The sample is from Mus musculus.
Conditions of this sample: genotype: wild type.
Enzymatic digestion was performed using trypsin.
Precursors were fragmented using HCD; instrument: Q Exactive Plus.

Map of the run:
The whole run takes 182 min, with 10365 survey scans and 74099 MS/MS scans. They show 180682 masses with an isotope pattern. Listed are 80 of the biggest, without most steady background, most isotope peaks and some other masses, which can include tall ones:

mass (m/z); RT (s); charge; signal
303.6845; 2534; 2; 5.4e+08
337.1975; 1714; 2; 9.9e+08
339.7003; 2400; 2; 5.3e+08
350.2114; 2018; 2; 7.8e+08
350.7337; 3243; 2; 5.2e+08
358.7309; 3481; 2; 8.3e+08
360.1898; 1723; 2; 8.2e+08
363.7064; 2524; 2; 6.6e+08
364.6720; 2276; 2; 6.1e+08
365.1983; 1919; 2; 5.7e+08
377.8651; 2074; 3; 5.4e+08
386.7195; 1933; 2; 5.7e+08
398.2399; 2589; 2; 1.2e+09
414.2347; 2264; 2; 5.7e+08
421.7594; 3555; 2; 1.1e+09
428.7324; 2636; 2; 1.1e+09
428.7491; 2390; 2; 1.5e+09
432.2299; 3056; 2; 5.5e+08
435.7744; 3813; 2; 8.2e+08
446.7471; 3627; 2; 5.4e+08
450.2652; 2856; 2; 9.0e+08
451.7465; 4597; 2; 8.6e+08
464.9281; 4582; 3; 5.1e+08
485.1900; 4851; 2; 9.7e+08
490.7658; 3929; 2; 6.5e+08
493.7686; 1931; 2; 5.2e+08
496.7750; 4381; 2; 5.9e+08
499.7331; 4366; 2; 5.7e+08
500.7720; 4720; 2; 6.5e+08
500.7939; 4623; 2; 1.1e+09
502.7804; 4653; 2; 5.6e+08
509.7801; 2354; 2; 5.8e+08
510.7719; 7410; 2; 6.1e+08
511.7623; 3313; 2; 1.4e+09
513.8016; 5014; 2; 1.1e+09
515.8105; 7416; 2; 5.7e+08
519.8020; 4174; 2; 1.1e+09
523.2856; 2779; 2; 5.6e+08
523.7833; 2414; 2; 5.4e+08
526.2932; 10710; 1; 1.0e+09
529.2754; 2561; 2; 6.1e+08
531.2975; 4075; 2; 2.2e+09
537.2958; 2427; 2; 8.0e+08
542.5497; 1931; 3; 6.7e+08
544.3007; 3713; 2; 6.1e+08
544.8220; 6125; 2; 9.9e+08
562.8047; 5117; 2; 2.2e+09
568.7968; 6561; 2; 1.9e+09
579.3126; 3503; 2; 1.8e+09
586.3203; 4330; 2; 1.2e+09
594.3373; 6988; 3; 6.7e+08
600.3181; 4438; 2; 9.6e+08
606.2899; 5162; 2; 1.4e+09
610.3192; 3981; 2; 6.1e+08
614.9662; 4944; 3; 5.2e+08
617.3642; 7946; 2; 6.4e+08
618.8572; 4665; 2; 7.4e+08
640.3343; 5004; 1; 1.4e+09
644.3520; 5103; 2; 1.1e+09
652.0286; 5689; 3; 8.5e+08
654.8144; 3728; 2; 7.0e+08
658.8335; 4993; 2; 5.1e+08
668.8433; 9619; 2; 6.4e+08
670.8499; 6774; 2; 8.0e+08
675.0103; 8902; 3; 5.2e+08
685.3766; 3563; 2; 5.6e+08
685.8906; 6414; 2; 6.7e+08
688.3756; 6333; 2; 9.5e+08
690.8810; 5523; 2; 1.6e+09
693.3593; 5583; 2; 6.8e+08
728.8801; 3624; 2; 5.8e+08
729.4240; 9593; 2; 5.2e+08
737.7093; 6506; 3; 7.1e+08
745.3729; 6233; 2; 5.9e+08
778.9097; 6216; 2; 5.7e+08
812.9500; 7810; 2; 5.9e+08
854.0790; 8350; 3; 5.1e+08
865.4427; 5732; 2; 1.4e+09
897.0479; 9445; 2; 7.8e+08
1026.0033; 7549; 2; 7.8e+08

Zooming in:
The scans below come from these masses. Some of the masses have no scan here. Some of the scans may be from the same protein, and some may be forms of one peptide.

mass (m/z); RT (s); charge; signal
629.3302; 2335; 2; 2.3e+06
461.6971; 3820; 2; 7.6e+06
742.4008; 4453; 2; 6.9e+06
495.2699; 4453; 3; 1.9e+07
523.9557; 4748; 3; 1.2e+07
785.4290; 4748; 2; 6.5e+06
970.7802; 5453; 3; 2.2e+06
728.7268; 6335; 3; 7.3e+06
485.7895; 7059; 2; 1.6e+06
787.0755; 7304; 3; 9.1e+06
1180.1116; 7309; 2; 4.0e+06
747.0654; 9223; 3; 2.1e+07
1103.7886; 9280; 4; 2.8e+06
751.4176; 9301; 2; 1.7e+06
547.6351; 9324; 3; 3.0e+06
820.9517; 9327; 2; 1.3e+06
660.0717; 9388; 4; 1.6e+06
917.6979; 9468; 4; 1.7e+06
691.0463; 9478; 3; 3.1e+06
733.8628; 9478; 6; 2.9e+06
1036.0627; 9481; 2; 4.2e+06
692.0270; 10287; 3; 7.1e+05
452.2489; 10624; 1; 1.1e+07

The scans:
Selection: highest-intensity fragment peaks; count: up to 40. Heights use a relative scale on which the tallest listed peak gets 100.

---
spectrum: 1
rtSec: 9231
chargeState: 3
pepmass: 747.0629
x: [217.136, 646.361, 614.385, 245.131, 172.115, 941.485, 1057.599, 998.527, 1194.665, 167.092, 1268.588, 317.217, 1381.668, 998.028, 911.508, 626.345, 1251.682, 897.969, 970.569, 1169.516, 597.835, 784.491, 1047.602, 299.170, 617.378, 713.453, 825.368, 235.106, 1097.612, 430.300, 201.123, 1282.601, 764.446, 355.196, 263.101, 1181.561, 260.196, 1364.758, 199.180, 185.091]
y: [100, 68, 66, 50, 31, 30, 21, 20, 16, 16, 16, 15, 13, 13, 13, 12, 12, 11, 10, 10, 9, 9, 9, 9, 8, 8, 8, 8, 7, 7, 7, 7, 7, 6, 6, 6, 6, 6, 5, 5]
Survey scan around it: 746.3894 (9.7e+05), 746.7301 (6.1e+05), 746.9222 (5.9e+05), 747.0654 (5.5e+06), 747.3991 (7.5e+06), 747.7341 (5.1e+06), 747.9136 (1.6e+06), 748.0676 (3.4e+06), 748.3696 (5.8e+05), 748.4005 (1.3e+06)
Peptide call: MLISSEDVLH[Carbamidomethyl]SWAVPSLGLK
Match probability: 70%
Source protein: Cytochrome c oxidase subunit 2 (Mtco2, P00405), if the peptide is right
Assigned peaks: [(260.196, "y2"), (317.217, "y3"), (430.300, "y4"), (614.385, "y6"), (713.453, "y7"), (784.491, "y8"), (970.569, "y9"), (1057.599, "y10"), (1251.682, "y11"), (626.345, "y11++"), (1364.758, "y12"), (897.969, "y16++"), (941.485, "y17++"), (998.028, "y18++"), (245.131, "b2"), (217.136, "a2"), (185.091, "internal PS"), (201.123, "internal IS"), (355.196, "internal AVPS"), (998.527, "y18++ iso1")]

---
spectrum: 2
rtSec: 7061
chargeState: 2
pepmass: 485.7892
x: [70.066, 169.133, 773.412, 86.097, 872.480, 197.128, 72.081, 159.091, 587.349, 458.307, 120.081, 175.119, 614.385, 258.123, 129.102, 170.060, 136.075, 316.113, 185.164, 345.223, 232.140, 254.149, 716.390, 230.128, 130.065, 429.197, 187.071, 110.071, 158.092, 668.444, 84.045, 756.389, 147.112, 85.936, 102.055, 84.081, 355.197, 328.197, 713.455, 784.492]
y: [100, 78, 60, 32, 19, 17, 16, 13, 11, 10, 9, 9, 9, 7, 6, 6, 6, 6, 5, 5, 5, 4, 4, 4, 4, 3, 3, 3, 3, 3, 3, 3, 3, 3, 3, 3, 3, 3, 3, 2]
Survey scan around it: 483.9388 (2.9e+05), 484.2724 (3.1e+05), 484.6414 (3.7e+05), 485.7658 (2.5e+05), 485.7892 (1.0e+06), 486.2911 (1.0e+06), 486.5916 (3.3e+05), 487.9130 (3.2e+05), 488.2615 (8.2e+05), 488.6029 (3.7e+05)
Peptide call: WAVPSLGLK
Match probability: 65%
Source protein: Cytochrome c oxidase subunit 2 (Mtco2, P00405), if the peptide is right
Assigned peaks: [(147.112, "y1"), (614.385, "y6"), (713.455, "y7"), (784.492, "y8"), (258.123, "b2"), (129.102, "y1-H2O"), (230.128, "a2"), (355.197, "internal AVPS"), (70.066, "P immonium"), (72.081, "V immonium"), (84.081, "K-NH3 immonium"), (86.097, "L/I immonium"), (159.091, "W immonium")]

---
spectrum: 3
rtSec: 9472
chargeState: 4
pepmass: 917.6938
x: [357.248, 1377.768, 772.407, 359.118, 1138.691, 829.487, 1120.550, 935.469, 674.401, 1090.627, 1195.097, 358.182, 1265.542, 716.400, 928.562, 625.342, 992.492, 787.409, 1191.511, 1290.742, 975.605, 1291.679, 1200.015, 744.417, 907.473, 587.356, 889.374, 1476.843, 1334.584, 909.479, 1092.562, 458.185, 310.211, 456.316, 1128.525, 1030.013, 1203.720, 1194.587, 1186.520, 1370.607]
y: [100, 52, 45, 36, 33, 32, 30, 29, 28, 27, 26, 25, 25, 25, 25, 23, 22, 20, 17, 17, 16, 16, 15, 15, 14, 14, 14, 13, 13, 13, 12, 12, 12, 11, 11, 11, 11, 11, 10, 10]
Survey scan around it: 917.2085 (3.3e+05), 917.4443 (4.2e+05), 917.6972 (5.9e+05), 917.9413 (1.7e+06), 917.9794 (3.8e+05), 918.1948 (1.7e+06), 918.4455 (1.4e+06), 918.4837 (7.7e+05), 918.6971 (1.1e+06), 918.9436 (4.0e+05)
Peptide call: SNRPGLFYGQC[Carbamidomethyl]SEIC[Carbamidomethyl]GSNHSFMPIVLEMVPLK
Match probability: 99%
Source protein: Cytochrome c oxidase subunit 2 (Mtco2, P00405)
Assigned peaks: [(357.248, "y3"), (456.316, "y4"), (587.356, "y5"), (716.400, "y6"), (829.487, "y7"), (1138.691, "y10"), (1030.013, "y18++"), (1194.587, "y21++"), (358.182, "b3"), (625.342, "b6"), (772.407, "b7"), (935.469, "b8"), (992.492, "b9"), (1120.550, "b10"), (1200.015, "b21++"), (1265.542, "b22++"), (1370.607, "b24++"), (1191.511, "b21-NH3++"), (744.417, "a7"), (907.473, "a8"), (1092.562, "a10"), (310.211, "internal PIV"), (1195.097, "y21++ iso1")]

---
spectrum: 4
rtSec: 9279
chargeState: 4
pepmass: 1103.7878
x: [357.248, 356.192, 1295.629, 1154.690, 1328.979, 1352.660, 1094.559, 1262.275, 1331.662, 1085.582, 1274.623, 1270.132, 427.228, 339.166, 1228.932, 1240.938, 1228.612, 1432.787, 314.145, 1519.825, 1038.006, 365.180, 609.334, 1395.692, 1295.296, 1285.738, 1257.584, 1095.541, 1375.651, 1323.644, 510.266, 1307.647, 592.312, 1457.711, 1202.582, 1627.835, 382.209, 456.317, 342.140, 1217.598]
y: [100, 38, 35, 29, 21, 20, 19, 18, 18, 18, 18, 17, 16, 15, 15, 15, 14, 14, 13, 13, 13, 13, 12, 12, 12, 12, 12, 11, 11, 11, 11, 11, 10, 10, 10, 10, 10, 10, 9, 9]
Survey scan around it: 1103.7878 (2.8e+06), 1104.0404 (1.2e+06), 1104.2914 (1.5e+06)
Peptide call: LNQATVTSNRPGLFYGQC[Carbamidomethyl]SEIC[Carbamidomethyl]GSNHSFMPIVLEM[Oxidation]VPLK with an M+1 precursor
Match probability: 60%
Other candidates: LNQATVTSN[Deamidated]RPGLFYGQC[Carbamidomethyl]SEIC[Carbamidomethyl]GSNHSFMPIVLEM[Oxidation]VPLK 15%; LNQATVTSNRPGLFYGQ[Deamidated]C[Carbamidomethyl]SEIC[Carbamidomethyl]GSNHSFMPIVLEM[Oxidation]VPLK 10%
Source protein: Cytochrome c oxidase subunit 2 (Mtco2, P00405)
Assigned peaks, assuming the first: [(357.248, "y3"), (456.317, "y4"), (1154.690, "y10"), (1285.738, "y11"), (1432.787, "y12"), (1519.825, "y13"), (1038.006, "y18++"), (1094.559, "y19++"), (1202.582, "y21++"), (1262.275, "y33+++"), (1295.296, "y34+++"), (1328.979, "y35+++"), (1352.660, "y36+++"), (356.192, "b3"), (427.228, "b4"), (1085.582, "b10"), (339.166, "b3-NH3"), (510.266, "b5-H2O"), (609.334, "b6-H2O"), (314.145, "internal NQA"), (1295.629, "y34+++ iso1")]

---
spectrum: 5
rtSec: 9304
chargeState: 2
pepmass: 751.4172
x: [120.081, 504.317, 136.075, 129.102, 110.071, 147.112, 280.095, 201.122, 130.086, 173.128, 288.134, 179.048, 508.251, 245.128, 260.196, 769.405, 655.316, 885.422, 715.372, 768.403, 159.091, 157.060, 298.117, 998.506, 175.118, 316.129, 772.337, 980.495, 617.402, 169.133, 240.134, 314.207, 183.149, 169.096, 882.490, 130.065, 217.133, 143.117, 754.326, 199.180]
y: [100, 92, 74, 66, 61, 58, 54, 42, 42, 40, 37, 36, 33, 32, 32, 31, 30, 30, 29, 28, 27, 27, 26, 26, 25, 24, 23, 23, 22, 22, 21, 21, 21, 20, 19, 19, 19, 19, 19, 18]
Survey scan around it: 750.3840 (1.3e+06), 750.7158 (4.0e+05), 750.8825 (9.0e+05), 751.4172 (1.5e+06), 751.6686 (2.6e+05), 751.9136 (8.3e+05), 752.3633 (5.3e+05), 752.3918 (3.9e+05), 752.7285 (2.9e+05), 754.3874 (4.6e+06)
Peptide call: EWFTAHIIPFLK
Match probability: 99%
Source protein: Palmitoyl-protein thioesterase 1 (Ppt1, O88531)
Assigned peaks: [(147.112, "y1"), (260.196, "y2"), (504.317, "y4"), (617.402, "y5"), (316.129, "b2"), (772.337, "b6"), (885.422, "b7"), (998.506, "b8"), (129.102, "y1-H2O"), (130.086, "y1-NH3"), (298.117, "b2-H2O"), (754.326, "b6-H2O"), (980.495, "b8-H2O"), (288.134, "a2"), (217.133, "internal PF-CO"), (245.128, "internal PF"), (110.071, "H immonium"), (120.081, "F immonium"), (159.091, "W immonium")]

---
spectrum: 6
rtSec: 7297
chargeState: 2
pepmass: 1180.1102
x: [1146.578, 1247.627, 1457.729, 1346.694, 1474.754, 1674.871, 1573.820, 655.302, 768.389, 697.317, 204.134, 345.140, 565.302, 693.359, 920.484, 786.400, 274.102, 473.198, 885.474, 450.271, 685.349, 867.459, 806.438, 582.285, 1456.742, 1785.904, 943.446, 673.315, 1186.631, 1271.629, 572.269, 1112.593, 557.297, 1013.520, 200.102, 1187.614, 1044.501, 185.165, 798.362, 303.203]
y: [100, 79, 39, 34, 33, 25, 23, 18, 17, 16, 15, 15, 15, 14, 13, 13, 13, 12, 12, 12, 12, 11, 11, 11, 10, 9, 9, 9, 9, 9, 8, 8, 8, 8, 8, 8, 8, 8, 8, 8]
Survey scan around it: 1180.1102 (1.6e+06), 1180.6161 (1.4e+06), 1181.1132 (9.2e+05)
Peptide call: IVSGEAQTVQVTPENLQDFVGK
Match probability: 99%
Source protein: Lon protease homolog, mitochondrial (Lonp1, Q8CGK3)
Assigned peaks: [(204.134, "y2"), (303.203, "y3"), (450.271, "y4"), (565.302, "y5"), (693.359, "y6"), (806.438, "y7"), (920.484, "y8"), (1146.578, "y10"), (1247.627, "y11"), (1346.694, "y12"), (1474.754, "y13"), (1573.820, "y14"), (1674.871, "y15"), (557.297, "b6"), (685.349, "b7"), (786.400, "b8"), (885.474, "b9"), (1013.520, "b10"), (1112.593, "b11"), (1456.742, "y13-H2O"), (1457.729, "y13-NH3"), (1785.904, "y16-NH3"), (768.389, "b8-H2O"), (867.459, "b9-H2O"), (185.165, "a2"), (200.102, "internal AQ"), (274.102, "internal SGE"), (345.140, "internal SGEA"), (582.285, "internal PENLQ"), (697.317, "internal PENLQD")]

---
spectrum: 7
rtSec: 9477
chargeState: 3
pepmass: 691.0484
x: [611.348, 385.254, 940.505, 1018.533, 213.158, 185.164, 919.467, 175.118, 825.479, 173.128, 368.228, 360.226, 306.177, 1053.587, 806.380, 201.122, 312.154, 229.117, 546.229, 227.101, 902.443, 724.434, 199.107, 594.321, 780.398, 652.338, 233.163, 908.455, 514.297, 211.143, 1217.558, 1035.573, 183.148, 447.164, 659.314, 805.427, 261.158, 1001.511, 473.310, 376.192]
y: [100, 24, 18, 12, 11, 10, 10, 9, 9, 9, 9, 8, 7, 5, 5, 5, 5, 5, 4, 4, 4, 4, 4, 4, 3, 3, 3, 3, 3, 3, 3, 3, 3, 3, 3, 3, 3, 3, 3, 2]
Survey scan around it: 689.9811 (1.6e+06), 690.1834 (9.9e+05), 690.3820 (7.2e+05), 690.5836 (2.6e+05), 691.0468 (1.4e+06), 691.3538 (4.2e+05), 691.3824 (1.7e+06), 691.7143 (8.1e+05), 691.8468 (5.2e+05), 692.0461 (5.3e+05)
Peptide call: VLFIC[Carbamidomethyl]TANVIDTIPEPLR
Match probability: 99%
Source protein: Lon protease homolog, mitochondrial (Lonp1, Q8CGK3)
Assigned peaks: [(175.118, "y1"), (385.254, "y3"), (514.297, "y4"), (611.348, "y5"), (306.177, "y5++"), (724.434, "y6"), (825.479, "y7"), (940.505, "y8"), (1053.587, "y9"), (213.158, "b2"), (360.226, "b3"), (473.310, "b4"), (805.427, "b7"), (919.467, "b8"), (1018.533, "b9"), (368.228, "y3-NH3"), (594.321, "y5-NH3"), (1035.573, "y9-H2O"), (902.443, "b8-NH3"), (1001.511, "b9-NH3"), (185.164, "a2"), (183.148, "internal IP-CO"), (199.107, "internal PE-CO"), (201.122, "internal ID-CO"), (211.143, "internal IP"), (227.101, "internal PE"), (229.117, "internal ID"), (233.163, "internal LF-CO"), (261.158, "internal LF"), (447.164, "internal C[Carbamidomethyl]TAN")]

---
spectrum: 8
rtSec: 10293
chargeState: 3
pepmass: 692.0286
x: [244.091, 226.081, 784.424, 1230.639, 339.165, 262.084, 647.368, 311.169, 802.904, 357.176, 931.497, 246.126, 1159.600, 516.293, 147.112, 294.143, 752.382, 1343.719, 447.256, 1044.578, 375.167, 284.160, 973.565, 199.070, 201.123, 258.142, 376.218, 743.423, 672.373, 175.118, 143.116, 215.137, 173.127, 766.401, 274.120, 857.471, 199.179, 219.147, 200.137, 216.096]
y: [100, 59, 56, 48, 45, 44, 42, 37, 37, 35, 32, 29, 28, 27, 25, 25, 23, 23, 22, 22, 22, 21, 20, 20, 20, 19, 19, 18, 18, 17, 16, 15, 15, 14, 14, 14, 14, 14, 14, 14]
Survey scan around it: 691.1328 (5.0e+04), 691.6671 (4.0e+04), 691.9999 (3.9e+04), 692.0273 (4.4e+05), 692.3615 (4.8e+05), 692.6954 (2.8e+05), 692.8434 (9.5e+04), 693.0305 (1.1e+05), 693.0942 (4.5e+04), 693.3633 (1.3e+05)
Peptide call: ENLLTC[Carbamidomethyl]LADLFHSIATQK
Match probability: 99%
Source protein: Ubiquitin carboxyl-terminal hydrolase 46 (Usp46, P62069) (or a close relative)
Assigned peaks: [(147.112, "y1"), (376.218, "y3"), (447.256, "y4"), (647.368, "y6"), (784.424, "y7"), (931.497, "y8"), (1044.578, "y9"), (1159.600, "y10"), (1230.639, "y11"), (1343.719, "y12"), (672.373, "y12++"), (752.382, "y13++"), (802.904, "y14++"), (244.091, "b2"), (357.176, "b3"), (258.142, "y2-NH3"), (226.081, "b2-H2O"), (339.165, "b3-H2O"), (216.096, "a2"), (173.127, "internal SI-CO"), (201.123, "internal SI"), (215.137, "internal LT"), (246.126, "internal C[Carbamidomethyl]L-CO"), (262.084, "internal TC[Carbamidomethyl]"), (274.120, "internal C[Carbamidomethyl]L"), (375.167, "internal LTC[Carbamidomethyl]")]

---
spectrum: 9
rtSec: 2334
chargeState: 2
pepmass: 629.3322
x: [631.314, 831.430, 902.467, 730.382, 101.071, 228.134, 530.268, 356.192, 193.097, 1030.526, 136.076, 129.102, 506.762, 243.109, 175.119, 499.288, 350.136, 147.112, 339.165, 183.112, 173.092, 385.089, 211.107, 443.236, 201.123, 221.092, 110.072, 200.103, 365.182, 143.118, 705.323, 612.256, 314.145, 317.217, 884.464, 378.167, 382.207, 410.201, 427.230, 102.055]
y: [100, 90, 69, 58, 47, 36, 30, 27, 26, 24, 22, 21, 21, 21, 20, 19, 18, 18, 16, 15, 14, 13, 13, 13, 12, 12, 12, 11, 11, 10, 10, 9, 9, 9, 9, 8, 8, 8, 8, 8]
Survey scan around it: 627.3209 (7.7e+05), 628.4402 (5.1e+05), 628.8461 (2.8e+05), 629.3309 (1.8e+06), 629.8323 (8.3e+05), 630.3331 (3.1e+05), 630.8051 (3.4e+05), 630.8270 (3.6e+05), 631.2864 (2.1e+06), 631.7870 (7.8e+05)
Peptide call: LNQATVTSNRPG
Match probability: 99%
Source protein: Cytochrome c oxidase subunit 2 (Mtco2, P00405)
Assigned peaks: [(173.092, "y2"), (443.236, "y4"), (530.268, "y5"), (631.314, "y6"), (730.382, "y7"), (831.430, "y8"), (902.467, "y9"), (1030.526, "y10"), (228.134, "b2"), (356.192, "b3"), (427.230, "b4"), (884.464, "y9-H2O"), (506.762, "y10-H2O++"), (211.107, "b2-NH3"), (339.165, "b3-NH3"), (410.201, "b4-NH3"), (183.112, "internal TV-H2O"), (200.103, "internal QA"), (201.123, "internal TV"), (243.109, "internal NQ"), (314.145, "internal NQA"), (101.071, "Q immonium")]

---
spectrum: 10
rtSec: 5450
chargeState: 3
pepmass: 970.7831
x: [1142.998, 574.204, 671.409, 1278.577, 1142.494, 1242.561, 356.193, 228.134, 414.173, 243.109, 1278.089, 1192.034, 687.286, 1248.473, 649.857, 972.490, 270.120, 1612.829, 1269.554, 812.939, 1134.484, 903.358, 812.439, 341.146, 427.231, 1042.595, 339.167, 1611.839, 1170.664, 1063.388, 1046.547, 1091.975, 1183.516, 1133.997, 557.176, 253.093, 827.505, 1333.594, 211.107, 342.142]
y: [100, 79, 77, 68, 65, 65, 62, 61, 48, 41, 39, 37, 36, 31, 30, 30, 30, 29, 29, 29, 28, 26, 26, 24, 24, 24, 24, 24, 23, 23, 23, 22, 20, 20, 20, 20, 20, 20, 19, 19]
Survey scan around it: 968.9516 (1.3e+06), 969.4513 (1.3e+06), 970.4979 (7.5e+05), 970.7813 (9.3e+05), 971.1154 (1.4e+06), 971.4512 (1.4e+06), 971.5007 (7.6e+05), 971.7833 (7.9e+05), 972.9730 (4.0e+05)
Relative to scan 9, the neutral mass is about 1652.68 Da heavier. Recurring here: that scan's b2, b3 and b4.
Peptide call: LNQATVTSNRPGLFYGQC[Carbamidomethyl]SEIC[Carbamidomethyl]GSNH
Match probability: 99%
Source protein: Cytochrome c oxidase subunit 2 (Mtco2, P00405)
Assigned peaks: [(270.120, "y2"), (414.173, "y4"), (574.204, "y5"), (687.286, "y6"), (903.358, "y8"), (1063.388, "y9"), (1248.473, "y11"), (1091.975, "y19++"), (1142.494, "y20++"), (1192.034, "y21++"), (1242.561, "y22++"), (1278.089, "y23++"), (228.134, "b2"), (356.193, "b3"), (427.231, "b4"), (253.093, "y2-NH3"), (557.176, "y5-NH3"), (1133.997, "y20-NH3++"), (1183.516, "y21-NH3++"), (1269.554, "y23-NH3++"), (1333.594, "y24-NH3++"), (211.107, "b2-NH3"), (339.167, "b3-NH3"), (243.109, "internal NQ"), (1142.998, "y20++ iso1")]

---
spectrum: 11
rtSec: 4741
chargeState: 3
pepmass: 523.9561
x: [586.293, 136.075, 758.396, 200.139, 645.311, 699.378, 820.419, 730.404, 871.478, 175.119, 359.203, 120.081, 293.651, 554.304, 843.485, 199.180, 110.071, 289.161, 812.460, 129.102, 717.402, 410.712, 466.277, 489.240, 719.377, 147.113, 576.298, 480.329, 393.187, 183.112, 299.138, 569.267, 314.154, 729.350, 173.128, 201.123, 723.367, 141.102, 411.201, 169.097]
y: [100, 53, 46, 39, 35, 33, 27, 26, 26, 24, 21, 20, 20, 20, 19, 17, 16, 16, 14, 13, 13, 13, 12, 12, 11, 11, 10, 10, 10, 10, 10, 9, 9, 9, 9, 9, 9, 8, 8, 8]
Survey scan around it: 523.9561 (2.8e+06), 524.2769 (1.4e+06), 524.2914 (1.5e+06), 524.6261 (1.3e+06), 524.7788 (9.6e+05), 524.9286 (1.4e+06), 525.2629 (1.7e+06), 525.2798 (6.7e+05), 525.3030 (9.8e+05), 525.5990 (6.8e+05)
Peptide call: RAGVTC[Carbamidomethyl]IILPAENR
Match probability: 99%
Source protein: Lon protease homolog, mitochondrial (Lonp1, Q8CGK3)
Assigned peaks: [(175.119, "y1"), (289.161, "y2"), (489.240, "y4"), (586.293, "y5"), (293.651, "y5++"), (699.378, "y6"), (812.460, "y7"), (645.311, "b6"), (758.396, "b7"), (871.478, "b8"), (569.267, "y5-NH3"), (314.154, "b6-H2O++"), (730.404, "a7"), (843.485, "a8"), (141.102, "internal PA-CO"), (169.097, "internal PA"), (173.128, "internal VT-CO"), (183.112, "internal VT-H2O"), (201.123, "internal VT")]

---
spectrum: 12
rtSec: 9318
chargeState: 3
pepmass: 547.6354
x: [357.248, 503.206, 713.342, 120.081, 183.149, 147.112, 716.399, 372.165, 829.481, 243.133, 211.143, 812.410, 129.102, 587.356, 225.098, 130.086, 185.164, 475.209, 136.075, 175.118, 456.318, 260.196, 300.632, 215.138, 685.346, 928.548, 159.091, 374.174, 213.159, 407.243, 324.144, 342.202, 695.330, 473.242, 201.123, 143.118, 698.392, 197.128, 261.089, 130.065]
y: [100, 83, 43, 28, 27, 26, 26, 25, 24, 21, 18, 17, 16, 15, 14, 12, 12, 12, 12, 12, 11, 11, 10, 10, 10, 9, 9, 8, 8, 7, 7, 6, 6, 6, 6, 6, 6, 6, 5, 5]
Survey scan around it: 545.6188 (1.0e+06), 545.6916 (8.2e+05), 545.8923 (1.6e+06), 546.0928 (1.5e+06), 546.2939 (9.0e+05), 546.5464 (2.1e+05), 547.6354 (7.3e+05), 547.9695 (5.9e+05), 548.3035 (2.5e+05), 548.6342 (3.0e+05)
Relative to scan 3, the neutral mass is about 2026.86 Da lighter. Shared peaks include scan 3's y3, y4, y5, y6 and y7.
Peptide call: HSFMPIVLEMVPLK
Match probability: 99%
Source protein: Cytochrome c oxidase subunit 2 (Mtco2, P00405)
Assigned peaks: [(147.112, "y1"), (260.196, "y2"), (357.248, "y3"), (456.318, "y4"), (587.356, "y5"), (716.399, "y6"), (829.481, "y7"), (928.548, "y8"), (225.098, "b2"), (372.165, "b3"), (503.206, "b4"), (300.632, "b5++"), (713.342, "b6"), (812.410, "b7"), (129.102, "y1-H2O"), (130.086, "y1-NH3"), (698.392, "y6-H2O"), (695.330, "b6-H2O"), (475.209, "a4"), (685.346, "a6"), (183.149, "internal PI-CO"), (185.164, "internal IV-CO"), (197.128, "internal VP"), (211.143, "internal PI"), (213.159, "internal IV"), (215.138, "internal LE-CO"), (243.133, "internal LE"), (261.089, "internal EM"), (342.202, "internal VLE"), (374.174, "internal LEM"), (473.242, "internal VLEM"), (120.081, "F immonium")]

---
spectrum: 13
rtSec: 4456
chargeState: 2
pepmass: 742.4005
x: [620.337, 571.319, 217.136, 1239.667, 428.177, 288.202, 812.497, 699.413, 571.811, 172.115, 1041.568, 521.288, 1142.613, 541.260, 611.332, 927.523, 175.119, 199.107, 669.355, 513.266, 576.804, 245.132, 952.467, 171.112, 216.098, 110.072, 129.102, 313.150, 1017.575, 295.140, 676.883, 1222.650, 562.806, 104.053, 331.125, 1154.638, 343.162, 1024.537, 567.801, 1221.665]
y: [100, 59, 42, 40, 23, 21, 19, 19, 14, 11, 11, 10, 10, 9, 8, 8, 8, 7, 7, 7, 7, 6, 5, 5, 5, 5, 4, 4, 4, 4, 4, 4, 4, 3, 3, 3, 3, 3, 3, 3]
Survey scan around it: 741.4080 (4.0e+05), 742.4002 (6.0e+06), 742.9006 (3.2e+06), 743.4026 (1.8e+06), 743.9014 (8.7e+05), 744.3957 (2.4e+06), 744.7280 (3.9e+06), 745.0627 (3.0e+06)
Peptide call: MIPTNDLKPGELR
Match probability: 99%
Source protein: Cytochrome c oxidase subunit 2 (Mtco2, P00405)
Assigned peaks: [(175.119, "y1"), (288.202, "y2"), (571.319, "y5"), (699.413, "y6"), (812.497, "y7"), (927.523, "y8"), (1041.568, "y9"), (521.288, "y9++"), (1142.613, "y10"), (571.811, "y10++"), (1239.667, "y11"), (620.337, "y11++"), (676.883, "y12++"), (245.132, "b2"), (1024.537, "y9-NH3"), (562.806, "y10-H2O++"), (1221.665, "y11-H2O"), (1222.650, "y11-NH3"), (611.332, "y11-H2O++"), (217.136, "a2"), (171.112, "internal PT-CO"), (199.107, "internal PT"), (216.098, "internal TN"), (295.140, "internal PTN-H2O"), (313.150, "internal PTN"), (331.125, "internal TND"), (343.162, "internal NDL"), (428.177, "internal PTND"), (541.260, "internal PTNDL"), (669.355, "internal PTNDLK"), (104.053, "M immonium")]

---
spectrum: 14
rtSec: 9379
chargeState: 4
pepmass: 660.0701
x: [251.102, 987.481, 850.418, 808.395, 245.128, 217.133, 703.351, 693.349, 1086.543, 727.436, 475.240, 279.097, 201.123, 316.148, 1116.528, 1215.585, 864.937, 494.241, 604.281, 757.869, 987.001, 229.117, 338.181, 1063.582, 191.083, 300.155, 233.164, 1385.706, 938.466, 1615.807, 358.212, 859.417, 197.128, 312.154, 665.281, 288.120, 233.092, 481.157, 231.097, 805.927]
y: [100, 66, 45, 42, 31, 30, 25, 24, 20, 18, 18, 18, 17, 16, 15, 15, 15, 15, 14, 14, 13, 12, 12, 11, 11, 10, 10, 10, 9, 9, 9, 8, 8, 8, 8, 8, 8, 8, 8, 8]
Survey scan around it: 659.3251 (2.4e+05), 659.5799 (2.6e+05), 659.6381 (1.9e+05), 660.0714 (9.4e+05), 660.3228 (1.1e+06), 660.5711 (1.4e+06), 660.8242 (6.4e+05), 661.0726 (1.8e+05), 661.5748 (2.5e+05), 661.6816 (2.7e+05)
Peptide call: DYSDLAPFITEGLEVHFVEHYR
Match probability: 99%
Source protein: Lon protease homolog, mitochondrial (Lonp1, Q8CGK3)
Assigned peaks: [(338.181, "y2"), (475.240, "y3"), (604.281, "y4"), (703.351, "y5"), (850.418, "y6"), (987.481, "y7"), (494.241, "y7++"), (1086.543, "y8"), (1215.585, "y9"), (1385.706, "y11"), (693.349, "y11++"), (757.869, "y12++"), (808.395, "y13++"), (864.937, "y14++"), (938.466, "y15++"), (987.001, "y16++"), (279.097, "b2"), (481.157, "b4"), (665.281, "b6"), (251.102, "a2"), (201.123, "internal DL-CO"), (217.133, "internal PF-CO"), (229.117, "internal DL"), (231.097, "internal TE"), (245.128, "internal PF"), (288.120, "internal TEG"), (300.155, "internal DLA"), (316.148, "internal SDL"), (358.212, "internal PFI")]

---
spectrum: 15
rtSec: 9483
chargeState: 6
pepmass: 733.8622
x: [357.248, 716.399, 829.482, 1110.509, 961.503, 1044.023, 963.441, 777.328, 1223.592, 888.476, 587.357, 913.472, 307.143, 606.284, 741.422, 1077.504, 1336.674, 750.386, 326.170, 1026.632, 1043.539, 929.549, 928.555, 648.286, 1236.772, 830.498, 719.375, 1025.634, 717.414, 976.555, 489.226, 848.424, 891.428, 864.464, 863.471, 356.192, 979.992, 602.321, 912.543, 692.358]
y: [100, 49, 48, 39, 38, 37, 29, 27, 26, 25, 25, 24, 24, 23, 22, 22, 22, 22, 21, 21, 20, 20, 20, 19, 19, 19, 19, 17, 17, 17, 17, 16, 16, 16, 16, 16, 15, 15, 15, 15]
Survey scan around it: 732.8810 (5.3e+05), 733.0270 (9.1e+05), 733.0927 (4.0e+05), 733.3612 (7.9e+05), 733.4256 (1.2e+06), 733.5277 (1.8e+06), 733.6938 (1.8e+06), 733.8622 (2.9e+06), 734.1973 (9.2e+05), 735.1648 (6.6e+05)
Peptide call: LNQATVTSNRPGLFYGQC[Carbamidomethyl]SEIC[Carbamidomethyl]GSNHSFMPIVLEMVPLK with an M+3 precursor
Match probability: 20%
Other candidates: LNQATVTSN[Deamidated]RPGLFYGQC[Carbamidomethyl]SEIC[Carbamidomethyl]GSNHSFMPIVLEMVPLK with an M+2 precursor 15%; LNQATVTSNRPGLFYGQC[Carbamidomethyl]SEIC[Carbamidomethyl]GSN[Deamidated]HSFMPIVLEMVPLK with an M+2 precursor 15%
Either deamidation, or the instrument picked a heavier isotope.
Source protein: Cytochrome c oxidase subunit 2 (Mtco2, P00405), if the peptide is right
Assigned peaks, assuming the first: [(357.248, "y3"), (587.357, "y5"), (716.399, "y6"), (829.482, "y7"), (928.555, "y8"), (356.192, "b3")]

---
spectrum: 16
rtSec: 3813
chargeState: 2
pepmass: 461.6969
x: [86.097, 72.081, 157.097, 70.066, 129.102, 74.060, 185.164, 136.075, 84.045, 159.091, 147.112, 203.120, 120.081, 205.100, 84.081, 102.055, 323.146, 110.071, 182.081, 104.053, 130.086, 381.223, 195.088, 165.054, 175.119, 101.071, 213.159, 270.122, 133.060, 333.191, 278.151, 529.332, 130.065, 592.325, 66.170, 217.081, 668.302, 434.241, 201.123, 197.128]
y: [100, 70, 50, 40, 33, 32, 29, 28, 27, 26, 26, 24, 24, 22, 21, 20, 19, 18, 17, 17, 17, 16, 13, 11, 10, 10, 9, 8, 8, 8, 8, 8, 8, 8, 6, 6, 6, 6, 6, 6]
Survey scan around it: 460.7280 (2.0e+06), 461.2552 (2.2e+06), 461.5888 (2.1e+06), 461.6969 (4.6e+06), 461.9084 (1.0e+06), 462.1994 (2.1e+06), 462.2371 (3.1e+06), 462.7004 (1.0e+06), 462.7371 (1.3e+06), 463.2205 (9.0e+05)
Peptide call: TMGHQWY
Match probability: 25%
Source protein: Cytochrome c oxidase subunit 2 (Mtco2, P00405), if the peptide is right
Assigned peaks: [(182.081, "y1"), (74.060, "a1"), (205.100, "a2"), (84.045, "Q-NH3 immonium"), (101.071, "Q immonium"), (104.053, "M immonium"), (110.071, "H immonium"), (136.075, "Y immonium"), (159.091, "W immonium")]

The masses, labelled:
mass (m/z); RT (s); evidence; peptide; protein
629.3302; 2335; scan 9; LNQATVTSNRPG; Mtco2
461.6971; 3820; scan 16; TMGHQWY (only a guess); Mtco2, if the peptide is right
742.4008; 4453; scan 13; MIPTNDLKPGELR; Mtco2
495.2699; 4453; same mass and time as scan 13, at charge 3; MIPTNDLKPGELR; Mtco2
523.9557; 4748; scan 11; RAGVTC[Carbamidomethyl]IILPAENR; Lonp1
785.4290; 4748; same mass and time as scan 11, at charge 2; RAGVTC[Carbamidomethyl]IILPAENR; Lonp1
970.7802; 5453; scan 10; LNQATVTSNRPGLFYGQC[Carbamidomethyl]SEIC[Carbamidomethyl]GSNH; Mtco2
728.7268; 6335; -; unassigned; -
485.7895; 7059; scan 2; WAVPSLGLK (uncertain); Mtco2, if the peptide is right
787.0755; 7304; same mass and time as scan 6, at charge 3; IVSGEAQTVQVTPENLQDFVGK; Lonp1
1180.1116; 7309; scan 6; IVSGEAQTVQVTPENLQDFVGK; Lonp1
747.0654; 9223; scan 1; MLISSEDVLH[Carbamidomethyl]SWAVPSLGLK (uncertain); Mtco2, if the peptide is right
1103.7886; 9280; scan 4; LNQATVTSNRPGLFYGQC[Carbamidomethyl]SEIC[Carbamidomethyl]GSNHSFMPIVLEM[Oxidation]VPLK with an M+1 precursor (modification uncertain); Mtco2
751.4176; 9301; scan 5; EWFTAHIIPFLK; Ppt1
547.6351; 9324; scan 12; HSFMPIVLEMVPLK; Mtco2
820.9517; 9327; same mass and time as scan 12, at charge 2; HSFMPIVLEMVPLK; Mtco2
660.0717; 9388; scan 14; DYSDLAPFITEGLEVHFVEHYR; Lonp1
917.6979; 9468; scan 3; SNRPGLFYGQC[Carbamidomethyl]SEIC[Carbamidomethyl]GSNHSFMPIVLEMVPLK; Mtco2
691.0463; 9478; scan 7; VLFIC[Carbamidomethyl]TANVIDTIPEPLR; Lonp1
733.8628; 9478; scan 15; LNQATVTSNRPGLFYGQC[Carbamidomethyl]SEIC[Carbamidomethyl]GSNHSFMPIVLEMVPLK with an M+3 precursor (only a guess); Mtco2, if the peptide is right
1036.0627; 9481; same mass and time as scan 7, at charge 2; VLFIC[Carbamidomethyl]TANVIDTIPEPLR; Lonp1
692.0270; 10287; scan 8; ENLLTC[Carbamidomethyl]LADLFHSIATQK; Usp46 (or a close relative)
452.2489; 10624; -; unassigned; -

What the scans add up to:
- Scans 3, 4, 9, 10, 12 and 13: 6 peptides of Cytochrome c oxidase subunit 2 (Mtco2, P00405). These scans cover residues 122-134 and 179-217 of its 227 residues. Scans 1, 2, 15 and 16 may belong here too.
- Scans 6, 7, 11 and 14: 4 peptides of Lon protease homolog, mitochondrial (Lonp1, Q8CGK3). These scans cover residues 622-639, 716-737, 893-906 and 908-929 of its 949 residues.